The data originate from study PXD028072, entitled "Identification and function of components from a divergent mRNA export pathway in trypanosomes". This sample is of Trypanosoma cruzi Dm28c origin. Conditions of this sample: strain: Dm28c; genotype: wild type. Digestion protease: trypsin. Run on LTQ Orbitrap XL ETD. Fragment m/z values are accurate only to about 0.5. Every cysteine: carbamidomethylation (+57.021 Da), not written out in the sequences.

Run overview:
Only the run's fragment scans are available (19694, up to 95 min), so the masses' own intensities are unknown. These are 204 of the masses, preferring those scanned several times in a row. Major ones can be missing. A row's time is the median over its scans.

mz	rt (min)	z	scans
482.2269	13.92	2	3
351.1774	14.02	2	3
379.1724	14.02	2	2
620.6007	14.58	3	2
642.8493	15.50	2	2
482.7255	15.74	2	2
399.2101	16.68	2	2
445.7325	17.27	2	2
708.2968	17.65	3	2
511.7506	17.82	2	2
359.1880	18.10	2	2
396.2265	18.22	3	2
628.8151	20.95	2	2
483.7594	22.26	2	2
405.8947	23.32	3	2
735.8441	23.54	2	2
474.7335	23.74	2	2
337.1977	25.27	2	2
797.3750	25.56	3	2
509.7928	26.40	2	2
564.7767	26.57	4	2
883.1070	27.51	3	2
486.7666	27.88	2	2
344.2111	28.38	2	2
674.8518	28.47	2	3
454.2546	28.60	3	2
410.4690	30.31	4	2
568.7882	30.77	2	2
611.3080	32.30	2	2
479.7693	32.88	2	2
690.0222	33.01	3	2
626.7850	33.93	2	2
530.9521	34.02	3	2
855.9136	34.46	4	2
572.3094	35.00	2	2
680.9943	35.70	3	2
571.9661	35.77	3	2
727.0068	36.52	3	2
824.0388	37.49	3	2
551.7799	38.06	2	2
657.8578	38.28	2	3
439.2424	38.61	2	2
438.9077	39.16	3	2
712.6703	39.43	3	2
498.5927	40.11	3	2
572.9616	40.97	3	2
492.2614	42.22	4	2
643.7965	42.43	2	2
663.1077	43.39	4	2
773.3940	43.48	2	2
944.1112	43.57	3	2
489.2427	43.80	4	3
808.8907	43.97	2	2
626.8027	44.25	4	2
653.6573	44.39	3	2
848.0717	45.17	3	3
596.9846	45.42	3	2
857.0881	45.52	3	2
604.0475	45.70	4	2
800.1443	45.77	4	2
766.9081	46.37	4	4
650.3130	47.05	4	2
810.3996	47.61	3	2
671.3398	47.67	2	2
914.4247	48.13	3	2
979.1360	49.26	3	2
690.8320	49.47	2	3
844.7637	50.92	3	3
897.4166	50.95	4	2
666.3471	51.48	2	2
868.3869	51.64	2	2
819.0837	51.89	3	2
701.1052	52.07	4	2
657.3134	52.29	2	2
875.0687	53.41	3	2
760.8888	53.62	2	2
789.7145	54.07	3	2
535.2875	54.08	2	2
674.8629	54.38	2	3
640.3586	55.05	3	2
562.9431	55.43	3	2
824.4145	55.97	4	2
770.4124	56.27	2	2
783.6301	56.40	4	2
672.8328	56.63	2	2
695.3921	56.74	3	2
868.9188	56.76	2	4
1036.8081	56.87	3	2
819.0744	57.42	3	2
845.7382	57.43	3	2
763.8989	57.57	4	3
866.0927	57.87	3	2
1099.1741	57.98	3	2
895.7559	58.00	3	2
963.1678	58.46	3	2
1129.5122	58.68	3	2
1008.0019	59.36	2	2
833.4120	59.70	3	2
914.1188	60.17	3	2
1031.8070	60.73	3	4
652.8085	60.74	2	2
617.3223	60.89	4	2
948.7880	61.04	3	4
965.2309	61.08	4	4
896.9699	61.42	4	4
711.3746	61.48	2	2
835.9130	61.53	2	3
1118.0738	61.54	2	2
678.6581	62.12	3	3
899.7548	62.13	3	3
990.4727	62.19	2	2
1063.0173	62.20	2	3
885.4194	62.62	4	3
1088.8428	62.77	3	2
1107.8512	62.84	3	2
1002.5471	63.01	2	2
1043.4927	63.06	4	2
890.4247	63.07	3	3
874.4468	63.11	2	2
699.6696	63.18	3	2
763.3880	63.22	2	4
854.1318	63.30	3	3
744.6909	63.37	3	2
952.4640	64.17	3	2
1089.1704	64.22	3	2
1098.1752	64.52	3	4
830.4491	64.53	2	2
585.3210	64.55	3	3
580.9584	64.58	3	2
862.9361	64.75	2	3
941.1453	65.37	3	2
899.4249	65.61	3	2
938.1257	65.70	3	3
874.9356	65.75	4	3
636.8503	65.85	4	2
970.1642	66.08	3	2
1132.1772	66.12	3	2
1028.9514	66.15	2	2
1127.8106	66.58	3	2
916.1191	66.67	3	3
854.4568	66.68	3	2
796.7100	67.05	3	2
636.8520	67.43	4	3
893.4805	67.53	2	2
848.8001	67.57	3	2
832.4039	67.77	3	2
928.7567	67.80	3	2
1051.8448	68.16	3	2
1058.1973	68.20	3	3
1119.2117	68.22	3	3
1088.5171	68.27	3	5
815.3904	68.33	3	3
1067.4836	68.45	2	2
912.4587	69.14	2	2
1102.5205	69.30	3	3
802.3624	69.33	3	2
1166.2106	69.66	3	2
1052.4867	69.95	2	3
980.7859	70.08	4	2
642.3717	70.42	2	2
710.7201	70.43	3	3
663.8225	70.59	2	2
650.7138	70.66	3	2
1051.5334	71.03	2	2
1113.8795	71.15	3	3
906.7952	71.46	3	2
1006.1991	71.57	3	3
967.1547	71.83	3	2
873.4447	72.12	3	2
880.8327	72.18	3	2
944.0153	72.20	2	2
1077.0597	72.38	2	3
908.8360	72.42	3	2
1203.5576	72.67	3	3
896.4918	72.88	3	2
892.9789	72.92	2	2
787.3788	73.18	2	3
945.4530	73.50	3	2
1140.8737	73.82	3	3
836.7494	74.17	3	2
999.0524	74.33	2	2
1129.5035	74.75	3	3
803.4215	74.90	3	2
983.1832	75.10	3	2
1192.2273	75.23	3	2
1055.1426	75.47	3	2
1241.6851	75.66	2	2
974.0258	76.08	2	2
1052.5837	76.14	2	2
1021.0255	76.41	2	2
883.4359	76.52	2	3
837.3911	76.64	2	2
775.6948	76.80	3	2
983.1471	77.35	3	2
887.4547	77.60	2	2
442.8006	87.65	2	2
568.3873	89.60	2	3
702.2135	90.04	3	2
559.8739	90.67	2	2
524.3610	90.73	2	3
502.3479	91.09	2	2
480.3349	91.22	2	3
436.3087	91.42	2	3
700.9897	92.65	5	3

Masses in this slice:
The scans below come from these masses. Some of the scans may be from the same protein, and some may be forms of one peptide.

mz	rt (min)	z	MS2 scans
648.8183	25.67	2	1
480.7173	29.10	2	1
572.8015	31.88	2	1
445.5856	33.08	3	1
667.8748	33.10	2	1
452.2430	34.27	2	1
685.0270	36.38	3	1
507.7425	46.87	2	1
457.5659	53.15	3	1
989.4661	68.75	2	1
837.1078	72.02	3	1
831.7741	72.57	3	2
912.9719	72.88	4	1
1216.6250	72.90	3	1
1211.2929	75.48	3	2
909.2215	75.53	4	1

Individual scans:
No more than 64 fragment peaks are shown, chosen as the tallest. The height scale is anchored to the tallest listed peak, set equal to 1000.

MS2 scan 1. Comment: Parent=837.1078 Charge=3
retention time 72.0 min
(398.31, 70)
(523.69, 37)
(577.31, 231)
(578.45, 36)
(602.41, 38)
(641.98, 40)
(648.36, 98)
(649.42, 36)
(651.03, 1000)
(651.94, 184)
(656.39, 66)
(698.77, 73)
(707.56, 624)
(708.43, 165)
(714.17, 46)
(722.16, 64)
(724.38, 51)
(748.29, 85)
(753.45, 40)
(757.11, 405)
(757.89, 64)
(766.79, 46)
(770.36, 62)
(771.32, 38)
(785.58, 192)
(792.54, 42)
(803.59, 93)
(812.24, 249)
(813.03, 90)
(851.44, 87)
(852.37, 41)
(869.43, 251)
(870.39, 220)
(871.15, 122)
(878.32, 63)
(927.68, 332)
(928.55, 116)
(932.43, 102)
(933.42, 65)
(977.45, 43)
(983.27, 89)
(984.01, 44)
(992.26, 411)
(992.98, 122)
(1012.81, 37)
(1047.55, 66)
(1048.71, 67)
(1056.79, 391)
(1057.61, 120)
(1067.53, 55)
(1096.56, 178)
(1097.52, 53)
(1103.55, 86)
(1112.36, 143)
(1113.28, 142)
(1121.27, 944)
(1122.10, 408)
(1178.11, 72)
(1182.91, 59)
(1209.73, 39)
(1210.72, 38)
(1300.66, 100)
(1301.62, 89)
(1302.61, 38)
Top candidate: (+42.01)-LLEEENVQVLPGTIFHAPGFTR - 80%
Peak labels: {"577.31": "y5+", "648.36": "y6+", "932.43": "y8+", "602.41": "y11++", "1300.66": "y12+", "651.03": "y12++", "707.56": "y13++", "757.11": "y14++", "927.68": "y17++", "992.26": "y18++", "1056.79": "y19++", "1121.27": "y20++", "398.31": "b3+", "656.39": "b5+", "770.36": "b6+", "869.43": "b7+", "1096.56": "b9+", "1209.73": "b10+", "641.98": "y12-H2O++", "983.27": "y18-H2O++", "1047.55": "y19-H2O++", "851.44": "b7-H2O+", "785.58": "y21+++ or y7+", "578.45": "y5+ M+1", "649.42": "y6+ M+1", "771.32": "b6+ M+1", "933.42": "y8+ M+1", "1097.52": "b9+ M+1", "1301.62": "y12+ M+1"}

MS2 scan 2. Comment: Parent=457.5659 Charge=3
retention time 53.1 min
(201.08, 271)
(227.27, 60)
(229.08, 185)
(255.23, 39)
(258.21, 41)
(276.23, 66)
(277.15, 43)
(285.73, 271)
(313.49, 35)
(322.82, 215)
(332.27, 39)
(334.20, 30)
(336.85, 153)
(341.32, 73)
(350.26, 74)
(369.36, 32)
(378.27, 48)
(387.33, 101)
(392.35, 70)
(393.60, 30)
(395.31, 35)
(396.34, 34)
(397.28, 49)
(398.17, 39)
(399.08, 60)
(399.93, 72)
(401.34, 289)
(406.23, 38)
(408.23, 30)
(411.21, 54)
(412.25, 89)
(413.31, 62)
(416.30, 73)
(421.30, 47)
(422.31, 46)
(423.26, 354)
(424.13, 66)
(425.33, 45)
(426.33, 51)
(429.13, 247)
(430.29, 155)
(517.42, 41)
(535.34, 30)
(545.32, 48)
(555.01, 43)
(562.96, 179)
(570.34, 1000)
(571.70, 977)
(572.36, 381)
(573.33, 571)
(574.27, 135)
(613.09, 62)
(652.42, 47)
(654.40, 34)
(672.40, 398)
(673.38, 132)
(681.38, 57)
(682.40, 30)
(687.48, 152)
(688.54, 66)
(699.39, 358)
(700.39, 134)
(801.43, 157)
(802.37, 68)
Top candidate: DIKTDVEFFEK - 99%
Peak labels: {"276.23": "y2+", "423.26": "y3+", "570.34": "y4+", "285.73": "y4++", "699.39": "y5+", "350.26": "y5++", "399.93": "y6++", "571.70": "y9++", "229.08": "b2+", "573.33": "b5+", "672.40": "b6+", "336.85": "b6++", "801.43": "b7+", "401.34": "b7++", "258.21": "y2-H2O+", "406.23": "y3-NH3+", "562.96": "y9-H2O++", "654.40": "b6-H2O+", "201.08": "a2+", "424.13": "y3+ M+1", "574.27": "b5+ M+1", "673.38": "b6+ M+1", "700.39": "y5+ M+1", "802.37": "b7+ M+1"}

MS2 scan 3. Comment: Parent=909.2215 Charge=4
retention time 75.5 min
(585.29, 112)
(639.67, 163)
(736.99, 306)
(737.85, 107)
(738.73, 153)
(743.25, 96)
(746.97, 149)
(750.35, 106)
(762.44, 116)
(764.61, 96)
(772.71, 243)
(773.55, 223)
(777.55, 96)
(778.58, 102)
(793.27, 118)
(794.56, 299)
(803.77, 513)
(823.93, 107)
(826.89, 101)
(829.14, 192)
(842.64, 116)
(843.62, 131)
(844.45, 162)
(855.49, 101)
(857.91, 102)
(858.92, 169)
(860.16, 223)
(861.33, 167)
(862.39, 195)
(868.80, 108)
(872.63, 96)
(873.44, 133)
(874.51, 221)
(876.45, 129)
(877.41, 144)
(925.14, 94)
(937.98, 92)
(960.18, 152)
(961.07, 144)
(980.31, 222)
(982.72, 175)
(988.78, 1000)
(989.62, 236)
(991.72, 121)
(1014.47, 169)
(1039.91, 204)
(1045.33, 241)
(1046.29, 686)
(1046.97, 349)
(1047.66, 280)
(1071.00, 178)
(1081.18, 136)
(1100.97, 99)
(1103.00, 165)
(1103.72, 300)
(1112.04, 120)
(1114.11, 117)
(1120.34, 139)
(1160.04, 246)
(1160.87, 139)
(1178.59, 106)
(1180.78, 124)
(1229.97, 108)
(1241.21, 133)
Top candidate: VGMLVCGPCTVVQ(+0.98)AALGEALLNTPQEHLDQIVAK selected as M+1 - 40%; alternatively VGMLVCGPCTVVQAALGEALLNTPQEHLDQIVAK selected as M+2 - 20%; alternatively VGMLVCGPCTVVQAALGEALLN(+0.98)TPQEHLDQIVAK selected as M+1 - 10%
Deamidation and a 13C precursor both add about 1 Da.
Peak labels (first sequence): {"803.77": "y14++", "960.18": "y17++", "988.78": "y18++", "857.91": "b17++", "1014.47": "b20++", "1071.00": "b21++", "1045.33": "y19++ or y29+++", "1180.78": "y22++ or y10+"}

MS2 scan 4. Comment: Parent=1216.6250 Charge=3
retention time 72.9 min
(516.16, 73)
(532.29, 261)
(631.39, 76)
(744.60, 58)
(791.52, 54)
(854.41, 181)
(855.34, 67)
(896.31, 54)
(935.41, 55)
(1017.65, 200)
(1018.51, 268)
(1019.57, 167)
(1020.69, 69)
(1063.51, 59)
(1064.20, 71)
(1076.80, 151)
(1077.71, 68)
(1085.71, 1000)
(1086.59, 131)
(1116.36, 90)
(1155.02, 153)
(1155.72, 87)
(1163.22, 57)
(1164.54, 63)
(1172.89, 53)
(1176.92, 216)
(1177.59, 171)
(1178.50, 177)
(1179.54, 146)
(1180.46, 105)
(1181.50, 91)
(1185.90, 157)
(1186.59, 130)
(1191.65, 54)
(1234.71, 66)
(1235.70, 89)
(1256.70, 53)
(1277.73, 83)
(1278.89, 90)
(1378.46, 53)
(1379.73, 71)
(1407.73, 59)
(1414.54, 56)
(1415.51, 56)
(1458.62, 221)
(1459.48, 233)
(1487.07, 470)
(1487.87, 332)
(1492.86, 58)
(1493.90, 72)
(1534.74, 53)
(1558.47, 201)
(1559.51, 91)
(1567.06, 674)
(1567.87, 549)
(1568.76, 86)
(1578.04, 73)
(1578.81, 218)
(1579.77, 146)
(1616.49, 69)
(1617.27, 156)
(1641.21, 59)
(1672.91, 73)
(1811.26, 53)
Top candidate: VGM(+15.99)LVCGPCTVVQAALGEALLNTPQEHLDQIVAK - 90%
Peak labels: {"1277.73": "y11+", "1492.86": "y13+", "1116.36": "y21++", "744.60": "y21+++", "1458.62": "y27++", "1487.07": "y28++", "1567.06": "y29++", "1616.49": "y30++", "516.16": "b5+", "1185.90": "b23++", "1234.71": "b24++", "1063.51": "a10+"}

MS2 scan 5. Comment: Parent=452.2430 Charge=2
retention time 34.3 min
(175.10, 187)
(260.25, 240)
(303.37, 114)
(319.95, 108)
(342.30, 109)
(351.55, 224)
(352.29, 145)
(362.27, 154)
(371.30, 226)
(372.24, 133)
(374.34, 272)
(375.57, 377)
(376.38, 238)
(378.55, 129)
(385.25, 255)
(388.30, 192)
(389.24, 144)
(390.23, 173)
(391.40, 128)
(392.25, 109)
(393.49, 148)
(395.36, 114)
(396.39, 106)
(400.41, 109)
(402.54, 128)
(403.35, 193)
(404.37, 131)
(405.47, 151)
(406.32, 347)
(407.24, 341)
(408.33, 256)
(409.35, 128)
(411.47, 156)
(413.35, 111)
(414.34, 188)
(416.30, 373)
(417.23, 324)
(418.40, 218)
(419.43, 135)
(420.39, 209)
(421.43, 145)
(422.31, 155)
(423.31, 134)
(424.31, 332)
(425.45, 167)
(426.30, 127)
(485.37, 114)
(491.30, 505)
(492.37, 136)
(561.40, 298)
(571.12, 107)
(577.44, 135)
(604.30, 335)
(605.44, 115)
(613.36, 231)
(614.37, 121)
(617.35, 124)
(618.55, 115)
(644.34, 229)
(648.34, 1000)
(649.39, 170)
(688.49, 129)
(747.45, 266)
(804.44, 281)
Top candidate: VGVSADDIK - 95%
Peak labels: {"260.25": "y2+", "561.40": "y5+", "648.34": "y6+", "747.45": "y7+", "374.34": "y7++", "804.44": "y8+", "414.34": "b5+", "644.34": "b7+", "649.39": "y6+ M+1"}

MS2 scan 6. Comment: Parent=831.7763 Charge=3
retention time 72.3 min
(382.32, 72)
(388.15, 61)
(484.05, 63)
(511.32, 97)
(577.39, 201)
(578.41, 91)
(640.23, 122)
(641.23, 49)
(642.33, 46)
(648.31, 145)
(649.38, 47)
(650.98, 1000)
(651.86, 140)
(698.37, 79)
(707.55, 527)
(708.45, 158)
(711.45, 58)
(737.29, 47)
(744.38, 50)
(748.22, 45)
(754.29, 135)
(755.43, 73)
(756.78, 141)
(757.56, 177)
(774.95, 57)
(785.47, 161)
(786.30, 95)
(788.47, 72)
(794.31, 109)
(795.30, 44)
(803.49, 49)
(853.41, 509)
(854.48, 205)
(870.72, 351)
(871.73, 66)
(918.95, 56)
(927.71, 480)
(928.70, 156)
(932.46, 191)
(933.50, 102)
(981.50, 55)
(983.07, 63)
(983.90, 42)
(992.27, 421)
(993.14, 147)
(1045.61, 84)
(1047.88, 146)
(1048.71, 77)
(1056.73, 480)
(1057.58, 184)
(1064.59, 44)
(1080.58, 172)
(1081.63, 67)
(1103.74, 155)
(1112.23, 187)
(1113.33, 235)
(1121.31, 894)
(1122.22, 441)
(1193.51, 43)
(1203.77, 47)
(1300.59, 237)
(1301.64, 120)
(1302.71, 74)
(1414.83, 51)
Top candidate: (+26.02)-LLEEENVQVLPGTIFHAPGFTR - 85%
Peak labels: {"577.39": "y5+", "648.31": "y6+", "785.47": "y7+", "932.46": "y8+", "1045.61": "y9+", "1300.59": "y12+", "650.98": "y12++", "707.55": "y13++", "756.78": "y14++", "870.72": "y16++", "927.71": "y17++", "992.27": "y18++", "1056.73": "y19++", "1121.31": "y20++", "382.32": "b3+", "511.32": "b4+", "640.23": "b5+", "754.29": "b6+", "853.41": "b7+", "981.50": "b8+", "1080.58": "b9+", "1193.51": "b10+", "698.37": "y13-H2O++", "983.07": "y18-H2O++", "1112.23": "y20-H2O++", "737.29": "b6-NH3+", "578.41": "y5+ M+1", "641.23": "b5+ M+1", "649.38": "y6+ M+1", "755.43": "b6+ M+1", "786.30": "y7+ M+1", "854.48": "b7+ M+1", "933.50": "y8+ M+1", "1081.63": "b9+ M+1", "1301.64": "y12+ M+1"}

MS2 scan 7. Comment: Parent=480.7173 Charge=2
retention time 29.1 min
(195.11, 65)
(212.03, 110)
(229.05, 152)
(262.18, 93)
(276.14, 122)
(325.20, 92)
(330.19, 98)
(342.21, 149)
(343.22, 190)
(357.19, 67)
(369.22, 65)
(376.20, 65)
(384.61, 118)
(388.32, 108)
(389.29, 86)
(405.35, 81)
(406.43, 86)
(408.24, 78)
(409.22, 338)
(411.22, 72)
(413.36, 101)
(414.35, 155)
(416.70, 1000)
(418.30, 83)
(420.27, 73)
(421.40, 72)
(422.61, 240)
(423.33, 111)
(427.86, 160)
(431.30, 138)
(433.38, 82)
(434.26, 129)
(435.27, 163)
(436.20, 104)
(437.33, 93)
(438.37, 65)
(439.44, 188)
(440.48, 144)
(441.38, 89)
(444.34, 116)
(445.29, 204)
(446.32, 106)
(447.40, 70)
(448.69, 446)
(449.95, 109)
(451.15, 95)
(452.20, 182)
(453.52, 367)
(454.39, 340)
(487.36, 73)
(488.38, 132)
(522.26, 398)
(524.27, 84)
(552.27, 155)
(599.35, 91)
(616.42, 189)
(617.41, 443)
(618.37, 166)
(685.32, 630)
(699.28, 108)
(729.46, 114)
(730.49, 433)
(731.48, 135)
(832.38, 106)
Top candidate: GAM(+15.99)YLM(+15.99)SR - 99%
Peak labels: {"262.18": "y2+", "409.22": "y3+", "522.26": "y4+", "685.32": "y5+", "343.22": "y5++", "832.38": "y6+", "416.70": "y6++", "452.20": "y7++", "276.14": "b3+", "552.27": "b5+", "699.28": "b6+", "411.22": "a4+"}

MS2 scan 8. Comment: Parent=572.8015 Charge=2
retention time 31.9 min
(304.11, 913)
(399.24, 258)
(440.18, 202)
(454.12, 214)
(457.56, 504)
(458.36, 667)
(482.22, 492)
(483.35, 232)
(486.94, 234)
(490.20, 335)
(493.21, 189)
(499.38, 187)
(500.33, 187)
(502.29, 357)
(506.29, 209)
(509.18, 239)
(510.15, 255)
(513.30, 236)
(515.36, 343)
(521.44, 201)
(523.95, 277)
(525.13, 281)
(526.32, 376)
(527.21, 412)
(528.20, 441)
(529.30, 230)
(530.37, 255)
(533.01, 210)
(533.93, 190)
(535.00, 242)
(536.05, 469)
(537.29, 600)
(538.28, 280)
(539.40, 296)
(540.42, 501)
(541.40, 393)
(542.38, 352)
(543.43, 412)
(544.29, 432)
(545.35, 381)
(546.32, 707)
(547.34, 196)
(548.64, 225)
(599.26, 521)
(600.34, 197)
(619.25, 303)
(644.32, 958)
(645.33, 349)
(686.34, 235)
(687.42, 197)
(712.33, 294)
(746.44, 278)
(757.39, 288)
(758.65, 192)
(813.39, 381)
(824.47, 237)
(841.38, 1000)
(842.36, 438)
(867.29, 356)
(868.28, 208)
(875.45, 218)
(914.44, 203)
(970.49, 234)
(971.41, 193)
Top candidate: RLEAELEER - 85%
Peak labels: {"304.11": "y2+", "546.32": "y4+", "746.44": "y6+", "875.45": "y7+", "399.24": "b3+", "599.26": "b5+", "712.33": "b6+", "841.38": "b7+", "970.49": "b8+", "547.34": "y4+ M+1", "600.34": "b5+ M+1", "842.36": "b7+ M+1"}

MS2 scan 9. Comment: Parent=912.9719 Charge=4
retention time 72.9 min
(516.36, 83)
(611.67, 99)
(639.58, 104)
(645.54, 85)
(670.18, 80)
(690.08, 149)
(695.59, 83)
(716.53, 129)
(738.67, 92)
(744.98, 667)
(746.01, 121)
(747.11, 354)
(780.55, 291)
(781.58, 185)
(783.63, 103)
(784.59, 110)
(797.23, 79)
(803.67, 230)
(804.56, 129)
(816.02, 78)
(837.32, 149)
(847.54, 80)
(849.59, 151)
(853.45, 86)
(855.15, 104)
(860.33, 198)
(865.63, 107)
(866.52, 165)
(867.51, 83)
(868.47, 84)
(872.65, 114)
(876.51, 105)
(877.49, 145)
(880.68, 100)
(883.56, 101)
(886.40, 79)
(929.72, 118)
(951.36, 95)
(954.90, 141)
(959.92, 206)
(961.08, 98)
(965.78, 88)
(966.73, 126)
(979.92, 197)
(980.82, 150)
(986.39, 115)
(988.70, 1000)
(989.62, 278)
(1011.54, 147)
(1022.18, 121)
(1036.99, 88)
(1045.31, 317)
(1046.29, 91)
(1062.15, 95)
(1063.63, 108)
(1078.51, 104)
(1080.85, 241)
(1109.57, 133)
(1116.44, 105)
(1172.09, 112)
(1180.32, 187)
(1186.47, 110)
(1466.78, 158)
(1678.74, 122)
Top candidate: VGM(+15.99)LVCGPCTVVQAALGEALLNTPQEHLDQIVAK selected as M+1 - 90%
Peak labels: {"639.58": "y11++", "690.08": "y12++", "747.11": "y13++", "803.67": "y14++", "959.92": "y17++", "988.70": "y18++", "1045.31": "y19++", "1080.85": "y20++", "1116.44": "y21++", "1180.32": "y22++", "853.45": "y24+++", "516.36": "b5+", "865.63": "b17++", "965.78": "b19++", "1022.18": "b20++", "1078.51": "b21++", "1186.47": "b23++", "886.40": "y16-H2O++"}

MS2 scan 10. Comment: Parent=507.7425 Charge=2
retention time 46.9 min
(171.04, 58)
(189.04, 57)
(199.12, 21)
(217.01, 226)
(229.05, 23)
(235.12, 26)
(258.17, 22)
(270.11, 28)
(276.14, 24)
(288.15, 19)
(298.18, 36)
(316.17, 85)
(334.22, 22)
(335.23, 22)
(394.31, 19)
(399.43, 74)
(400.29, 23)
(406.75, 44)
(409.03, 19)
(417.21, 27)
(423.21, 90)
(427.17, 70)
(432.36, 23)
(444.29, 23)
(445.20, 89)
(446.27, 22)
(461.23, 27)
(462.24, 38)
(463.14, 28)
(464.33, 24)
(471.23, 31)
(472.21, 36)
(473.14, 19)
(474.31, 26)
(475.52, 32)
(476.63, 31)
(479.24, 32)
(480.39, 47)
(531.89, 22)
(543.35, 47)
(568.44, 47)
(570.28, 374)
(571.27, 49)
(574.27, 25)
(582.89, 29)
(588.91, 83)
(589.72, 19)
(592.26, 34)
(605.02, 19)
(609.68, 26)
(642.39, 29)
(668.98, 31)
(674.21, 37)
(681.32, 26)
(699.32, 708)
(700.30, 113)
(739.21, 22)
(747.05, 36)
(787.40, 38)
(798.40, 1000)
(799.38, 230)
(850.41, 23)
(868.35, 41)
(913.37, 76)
Relative to scan 2, the neutral mass is about 356.21 Da lighter. Recurring here: that scan's y2+, y3+, y4+ and y5+. Moved by the same mass: that scan's b5+ to 217.01 (b2+ here), b6+ to 316.17 (b3+ here), b7+ to 445.20 (b4+ here).
Top candidate: TDVEFFEK - 99%
Peak labels: {"276.14": "y2+", "423.21": "y3+", "570.28": "y4+", "699.32": "y5+", "798.40": "y6+", "913.37": "y7+", "217.01": "b2+", "316.17": "b3+", "445.20": "b4+", "592.26": "b5+", "868.35": "b7+", "258.17": "y2-H2O+", "681.32": "y5-H2O+", "199.12": "b2-H2O+", "298.18": "b3-H2O+", "427.17": "b4-H2O+", "574.27": "b5-H2O+", "850.41": "b7-H2O+", "189.04": "a2+", "288.15": "a3+", "417.21": "a4+", "446.27": "b4+ M+1", "571.27": "y4+ M+1", "700.30": "y5+ M+1", "799.38": "y6+ M+1"}

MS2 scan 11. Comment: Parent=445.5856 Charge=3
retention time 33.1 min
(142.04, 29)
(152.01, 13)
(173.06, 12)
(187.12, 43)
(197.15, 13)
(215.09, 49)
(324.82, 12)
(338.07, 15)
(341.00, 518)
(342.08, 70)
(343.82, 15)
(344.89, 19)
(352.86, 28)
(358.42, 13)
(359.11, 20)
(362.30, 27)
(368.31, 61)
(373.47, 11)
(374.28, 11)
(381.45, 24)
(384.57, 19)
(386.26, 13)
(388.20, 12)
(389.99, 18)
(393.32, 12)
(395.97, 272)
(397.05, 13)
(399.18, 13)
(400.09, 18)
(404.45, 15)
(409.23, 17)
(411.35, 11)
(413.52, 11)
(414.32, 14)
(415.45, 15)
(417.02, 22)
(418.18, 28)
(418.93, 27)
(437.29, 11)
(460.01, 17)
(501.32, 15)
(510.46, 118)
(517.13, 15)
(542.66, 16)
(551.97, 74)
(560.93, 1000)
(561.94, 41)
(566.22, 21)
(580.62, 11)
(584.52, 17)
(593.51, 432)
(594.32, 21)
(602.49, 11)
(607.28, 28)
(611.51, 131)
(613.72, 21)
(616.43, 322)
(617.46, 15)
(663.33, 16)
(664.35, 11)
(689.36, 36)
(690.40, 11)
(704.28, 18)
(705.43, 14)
Top candidate: LTTTRPVEVYR - 99%
Peak labels: {"566.22": "y4+", "510.46": "y8++", "341.00": "y8+++", "560.93": "y9++", "611.51": "y10++", "215.09": "b2+", "417.02": "b4+", "187.12": "a2+"}

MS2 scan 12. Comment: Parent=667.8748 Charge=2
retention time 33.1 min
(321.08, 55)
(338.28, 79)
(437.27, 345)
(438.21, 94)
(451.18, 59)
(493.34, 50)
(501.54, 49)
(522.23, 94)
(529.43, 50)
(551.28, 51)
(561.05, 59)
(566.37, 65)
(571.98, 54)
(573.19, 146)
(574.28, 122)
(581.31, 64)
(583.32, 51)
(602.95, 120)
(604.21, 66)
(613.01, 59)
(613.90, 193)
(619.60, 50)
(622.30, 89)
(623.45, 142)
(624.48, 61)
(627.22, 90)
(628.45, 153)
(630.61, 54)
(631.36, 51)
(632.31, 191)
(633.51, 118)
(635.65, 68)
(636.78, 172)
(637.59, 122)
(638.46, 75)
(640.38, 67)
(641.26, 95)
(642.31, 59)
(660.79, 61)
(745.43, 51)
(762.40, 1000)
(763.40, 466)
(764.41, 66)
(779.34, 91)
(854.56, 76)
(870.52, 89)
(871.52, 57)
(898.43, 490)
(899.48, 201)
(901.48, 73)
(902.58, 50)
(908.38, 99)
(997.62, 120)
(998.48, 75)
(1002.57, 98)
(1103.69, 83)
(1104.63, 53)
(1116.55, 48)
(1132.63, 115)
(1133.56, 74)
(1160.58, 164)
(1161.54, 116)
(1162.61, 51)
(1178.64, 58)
Top candidate: LTTTRPVEVYR - 99%
Peak labels: {"338.28": "y2+", "437.27": "y3+", "566.37": "y4+", "762.40": "y6+", "573.19": "b5+", "898.43": "b8+", "997.62": "b9+", "1160.58": "b10+", "321.08": "y2-NH3+", "745.43": "y6-NH3+", "901.48": "y7-NH3+", "1002.57": "y8-NH3+", "870.52": "a8+", "1132.63": "a10+", "438.21": "y3+ M+1", "763.40": "y6+ M+1", "899.48": "b8+ M+1", "902.58": "y7-NH3+ M+1", "998.48": "b9+ M+1", "1161.54": "b10+ M+1"}

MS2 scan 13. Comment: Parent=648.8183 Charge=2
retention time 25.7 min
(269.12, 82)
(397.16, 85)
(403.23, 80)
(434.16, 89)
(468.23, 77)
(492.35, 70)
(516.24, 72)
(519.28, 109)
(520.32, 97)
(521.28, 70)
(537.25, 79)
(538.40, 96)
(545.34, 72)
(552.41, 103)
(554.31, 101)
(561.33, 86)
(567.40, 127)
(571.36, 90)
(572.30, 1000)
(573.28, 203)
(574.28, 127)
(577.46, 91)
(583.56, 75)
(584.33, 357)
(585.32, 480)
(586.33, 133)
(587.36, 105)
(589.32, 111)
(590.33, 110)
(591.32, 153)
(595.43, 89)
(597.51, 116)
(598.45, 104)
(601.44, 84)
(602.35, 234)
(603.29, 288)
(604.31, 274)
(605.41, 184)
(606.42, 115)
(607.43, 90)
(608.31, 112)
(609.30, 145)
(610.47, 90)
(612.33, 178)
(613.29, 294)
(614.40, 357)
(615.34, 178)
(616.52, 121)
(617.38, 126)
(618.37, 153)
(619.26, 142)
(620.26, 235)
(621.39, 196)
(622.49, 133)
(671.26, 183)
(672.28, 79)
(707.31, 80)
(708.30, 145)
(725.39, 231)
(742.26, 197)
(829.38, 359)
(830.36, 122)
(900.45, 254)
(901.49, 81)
Top candidate: PGNQASAVPQGDR - 99%
Peak labels: {"572.30": "y5+", "671.26": "y6+", "742.26": "y7+", "829.38": "y8+", "900.45": "y9+", "269.12": "b3+", "397.16": "b4+", "468.23": "b5+", "725.39": "b8+", "537.25": "b6-H2O+", "608.31": "b7-H2O+", "707.31": "b8-H2O+", "708.30": "b8-NH3+", "573.28": "y5+ M+1", "672.28": "y6+ M+1", "830.36": "y8+ M+1", "901.49": "y9+ M+1"}

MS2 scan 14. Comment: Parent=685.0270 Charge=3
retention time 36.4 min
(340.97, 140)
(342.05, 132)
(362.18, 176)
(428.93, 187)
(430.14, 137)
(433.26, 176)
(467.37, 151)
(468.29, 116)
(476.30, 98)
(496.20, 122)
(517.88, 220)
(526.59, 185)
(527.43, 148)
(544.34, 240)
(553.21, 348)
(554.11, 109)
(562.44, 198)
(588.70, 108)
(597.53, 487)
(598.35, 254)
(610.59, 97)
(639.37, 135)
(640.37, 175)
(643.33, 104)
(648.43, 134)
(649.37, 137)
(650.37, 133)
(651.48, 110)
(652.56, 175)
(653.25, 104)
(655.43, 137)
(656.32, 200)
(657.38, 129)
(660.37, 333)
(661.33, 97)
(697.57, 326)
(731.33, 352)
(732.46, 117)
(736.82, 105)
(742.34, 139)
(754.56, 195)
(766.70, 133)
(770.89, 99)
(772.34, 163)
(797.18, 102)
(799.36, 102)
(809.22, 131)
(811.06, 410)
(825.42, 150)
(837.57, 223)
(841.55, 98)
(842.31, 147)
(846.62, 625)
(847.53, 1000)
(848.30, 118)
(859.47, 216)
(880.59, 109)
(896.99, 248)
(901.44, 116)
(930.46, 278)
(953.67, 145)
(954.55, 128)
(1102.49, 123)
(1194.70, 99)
Top candidate: AREPPAETVTAAQANIATNK - 99%
Peak labels: {"362.18": "y3+", "433.26": "y4+", "660.37": "y6+", "731.33": "y7+", "859.47": "y8+", "930.46": "y9+", "1102.49": "y11+", "476.30": "b9++", "562.44": "b11++", "597.53": "b12++", "697.57": "b14++", "754.56": "b15++", "811.06": "b16++", "846.62": "b17++", "896.99": "b18++", "517.88": "b10-H2O++", "553.21": "b11-H2O++", "837.57": "b17-H2O++", "661.33": "y6+ M+1", "732.46": "y7+ M+1"}

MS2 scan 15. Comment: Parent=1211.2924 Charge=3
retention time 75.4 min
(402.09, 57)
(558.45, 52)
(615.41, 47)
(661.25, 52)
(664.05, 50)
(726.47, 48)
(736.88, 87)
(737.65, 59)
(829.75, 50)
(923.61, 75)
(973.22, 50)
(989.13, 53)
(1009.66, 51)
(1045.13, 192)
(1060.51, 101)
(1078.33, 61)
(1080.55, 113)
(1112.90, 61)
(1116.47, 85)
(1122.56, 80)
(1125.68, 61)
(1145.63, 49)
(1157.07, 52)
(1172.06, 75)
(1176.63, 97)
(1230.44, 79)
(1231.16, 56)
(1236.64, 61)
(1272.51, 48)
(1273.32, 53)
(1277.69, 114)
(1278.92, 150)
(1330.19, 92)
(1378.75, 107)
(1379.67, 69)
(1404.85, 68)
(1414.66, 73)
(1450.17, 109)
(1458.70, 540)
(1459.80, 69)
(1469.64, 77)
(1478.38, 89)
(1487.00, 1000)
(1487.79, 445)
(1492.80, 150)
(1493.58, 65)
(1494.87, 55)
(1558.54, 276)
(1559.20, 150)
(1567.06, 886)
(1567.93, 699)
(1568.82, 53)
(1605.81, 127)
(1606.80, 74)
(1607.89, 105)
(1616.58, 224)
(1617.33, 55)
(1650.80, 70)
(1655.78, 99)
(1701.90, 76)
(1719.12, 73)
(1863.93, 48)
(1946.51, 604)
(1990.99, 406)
Relative to scan 4, this peptide measures about 16.00 Da lighter. Recurring here: that scan's y11+, y13+, y21++, y27++, y28++, y29++ and y30++.
Top candidate: VGMLVCGPCTVVQAALGEALLNTPQEHLDQIVAK - 99%
Peak labels: {"558.45": "y5+", "923.61": "y8+", "1277.69": "y11+", "1378.75": "y12+", "1492.80": "y13+", "1605.81": "y14+", "1719.12": "y15+", "1080.55": "y20++", "1116.47": "y21++", "1278.92": "y24++", "1330.19": "y25++", "1458.70": "y27++", "1487.00": "y28++", "1567.06": "y29++", "1616.58": "y30++", "736.88": "b14++", "1701.90": "y15-NH3+", "1414.66": "b27-H2O++", "1045.13": "y19++ or y29+++", "1379.67": "y12+ M+1", "1606.80": "y14+ M+1"}

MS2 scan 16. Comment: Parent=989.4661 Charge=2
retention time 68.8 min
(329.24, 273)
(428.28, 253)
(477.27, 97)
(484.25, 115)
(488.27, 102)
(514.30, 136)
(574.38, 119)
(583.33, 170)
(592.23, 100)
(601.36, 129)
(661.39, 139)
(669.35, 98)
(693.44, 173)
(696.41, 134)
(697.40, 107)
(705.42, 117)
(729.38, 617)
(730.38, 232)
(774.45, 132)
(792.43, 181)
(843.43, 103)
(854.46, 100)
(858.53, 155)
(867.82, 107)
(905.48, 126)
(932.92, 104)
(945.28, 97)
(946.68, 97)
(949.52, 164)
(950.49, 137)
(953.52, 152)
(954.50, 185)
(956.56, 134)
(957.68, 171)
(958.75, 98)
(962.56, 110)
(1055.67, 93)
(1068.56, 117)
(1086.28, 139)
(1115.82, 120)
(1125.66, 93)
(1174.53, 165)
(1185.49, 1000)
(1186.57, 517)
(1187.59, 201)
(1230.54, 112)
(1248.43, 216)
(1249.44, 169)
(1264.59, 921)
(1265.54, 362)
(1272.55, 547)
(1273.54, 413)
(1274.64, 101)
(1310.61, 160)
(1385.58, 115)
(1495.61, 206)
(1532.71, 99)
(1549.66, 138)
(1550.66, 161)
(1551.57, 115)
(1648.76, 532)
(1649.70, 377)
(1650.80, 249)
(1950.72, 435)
Top candidate: DLSEFLSPDDEPGFVPGR selected as M+1 - 90%
Peak labels: {"329.24": "y3+", "428.28": "y4+", "729.38": "y7+", "858.53": "y8+", "1185.49": "y11+", "1272.55": "y12+", "1385.58": "y13+", "693.44": "y13++", "1532.71": "y14+", "592.23": "b5+", "705.42": "b6+", "792.43": "b7+", "1248.43": "b11+", "1549.66": "b14+", "1648.76": "b15+", "574.38": "b5-H2O+", "774.45": "b7-H2O+", "1230.54": "b11-H2O+", "730.38": "y7+ M+1", "1186.57": "y11+ M+1", "1249.44": "b11+ M+1", "1273.54": "y12+ M+1", "1550.66": "b14+ M+1", "1649.70": "b15+ M+1"}

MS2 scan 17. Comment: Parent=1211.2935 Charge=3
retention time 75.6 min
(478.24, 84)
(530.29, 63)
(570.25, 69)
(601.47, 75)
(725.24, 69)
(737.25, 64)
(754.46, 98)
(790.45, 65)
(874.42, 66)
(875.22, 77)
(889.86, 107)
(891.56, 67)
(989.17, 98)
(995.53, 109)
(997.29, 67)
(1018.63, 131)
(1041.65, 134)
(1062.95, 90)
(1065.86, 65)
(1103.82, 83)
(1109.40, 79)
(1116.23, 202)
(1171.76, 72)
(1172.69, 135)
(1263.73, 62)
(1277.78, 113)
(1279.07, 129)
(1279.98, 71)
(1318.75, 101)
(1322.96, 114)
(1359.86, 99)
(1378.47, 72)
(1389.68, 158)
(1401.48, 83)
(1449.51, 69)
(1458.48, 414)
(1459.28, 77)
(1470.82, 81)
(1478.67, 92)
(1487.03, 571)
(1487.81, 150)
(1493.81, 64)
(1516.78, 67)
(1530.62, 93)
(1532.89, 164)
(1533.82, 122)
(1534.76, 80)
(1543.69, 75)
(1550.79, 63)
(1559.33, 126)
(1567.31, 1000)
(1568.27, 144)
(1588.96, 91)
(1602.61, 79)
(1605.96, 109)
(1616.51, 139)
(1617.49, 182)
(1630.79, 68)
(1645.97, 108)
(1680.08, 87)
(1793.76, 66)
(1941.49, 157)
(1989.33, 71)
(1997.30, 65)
The same precursor as scan 15 and at about the same time. The peaks in common include scan 15's y11+, y14+, y21++, y24++, y27++, y28++ and y30++.
Top candidate: VGMLVCGPCTVVQAALGEALLNTPQEHLDQIVAK - 90%
Peak labels: {"1277.78": "y11+", "1605.96": "y14+", "1116.23": "y21++", "1279.07": "y24++", "1458.48": "y27++", "1487.03": "y28++", "1616.51": "y30++", "1543.69": "b15+", "1588.96": "y14-NH3+", "1449.51": "y27-H2O++", "1401.48": "b13+ or y26-NH3++"}

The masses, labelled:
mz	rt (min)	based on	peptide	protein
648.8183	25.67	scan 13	PGNQASAVPQGDR	Putative retrotransposon hot spot (RHS) protein (A0A2V2XHI4)
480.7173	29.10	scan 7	GAM(+15.99)YLM(+15.99)SR	Tyrosine aminotransferase (P33447)
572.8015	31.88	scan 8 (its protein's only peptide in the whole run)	RLEAELEER	Uncharacterized protein (A0A2V2UQD8) (rests on one peptide)
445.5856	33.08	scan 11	LTTTRPVEVYR	Tyrosine aminotransferase (P33447)
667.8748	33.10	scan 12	LTTTRPVEVYR	Tyrosine aminotransferase (P33447)
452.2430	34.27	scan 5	VGVSADDIK	Putative retrotransposon hot spot (RHS) protein (A0A2V2XHI4)
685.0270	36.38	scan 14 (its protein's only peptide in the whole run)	AREPPAETVTAAQANIATNK	OCRE domain-containing protein (A0A2V2V2V0) (rests on one peptide)
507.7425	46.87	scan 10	TDVEFFEK	Tyrosine aminotransferase (P33447)
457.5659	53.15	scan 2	DIKTDVEFFEK	Tyrosine aminotransferase (P33447)
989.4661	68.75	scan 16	DLSEFLSPDDEPGFVPGR selected as M+1	Putative retrotransposon hot spot (RHS) protein (A0A2V2XHI4)
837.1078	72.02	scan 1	(+42.01)-LLEEENVQVLPGTIFHAPGFTR (uncertain)	Tyrosine aminotransferase (P33447), if the peptide is right
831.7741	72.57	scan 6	(+26.02)-LLEEENVQVLPGTIFHAPGFTR	Tyrosine aminotransferase (P33447)
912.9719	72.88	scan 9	VGM(+15.99)LVCGPCTVVQAALGEALLNTPQEHLDQIVAK selected as M+1	Tyrosine aminotransferase (P33447)
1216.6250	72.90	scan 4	VGM(+15.99)LVCGPCTVVQAALGEALLNTPQEHLDQIVAK	Tyrosine aminotransferase (P33447)
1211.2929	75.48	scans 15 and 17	VGMLVCGPCTVVQAALGEALLNTPQEHLDQIVAK	Tyrosine aminotransferase (P33447)
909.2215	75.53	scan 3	VGMLVCGPCTVVQ(+0.98)AALGEALLNTPQEHLDQIVAK selected as M+1 (only a guess)	Tyrosine aminotransferase (P33447), if the peptide is right

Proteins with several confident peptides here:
- Scans 2, 4, 6, 7, 9, 10, 11, 12, 15 and 17: 6 peptides of Tyrosine aminotransferase (P33447). These scans cover residues 284-317, 342-349 and 357-400 of its 416 residues. Scans 1 and 3 may belong here too.
- Scans 5, 13 and 16: 3 peptides of Putative retrotransposon hot spot (RHS) protein (C3747_7g608, A0A2V2XHI4). These scans cover residues 2-14, 1010-1027 and 1476-1484 of its 1500 residues.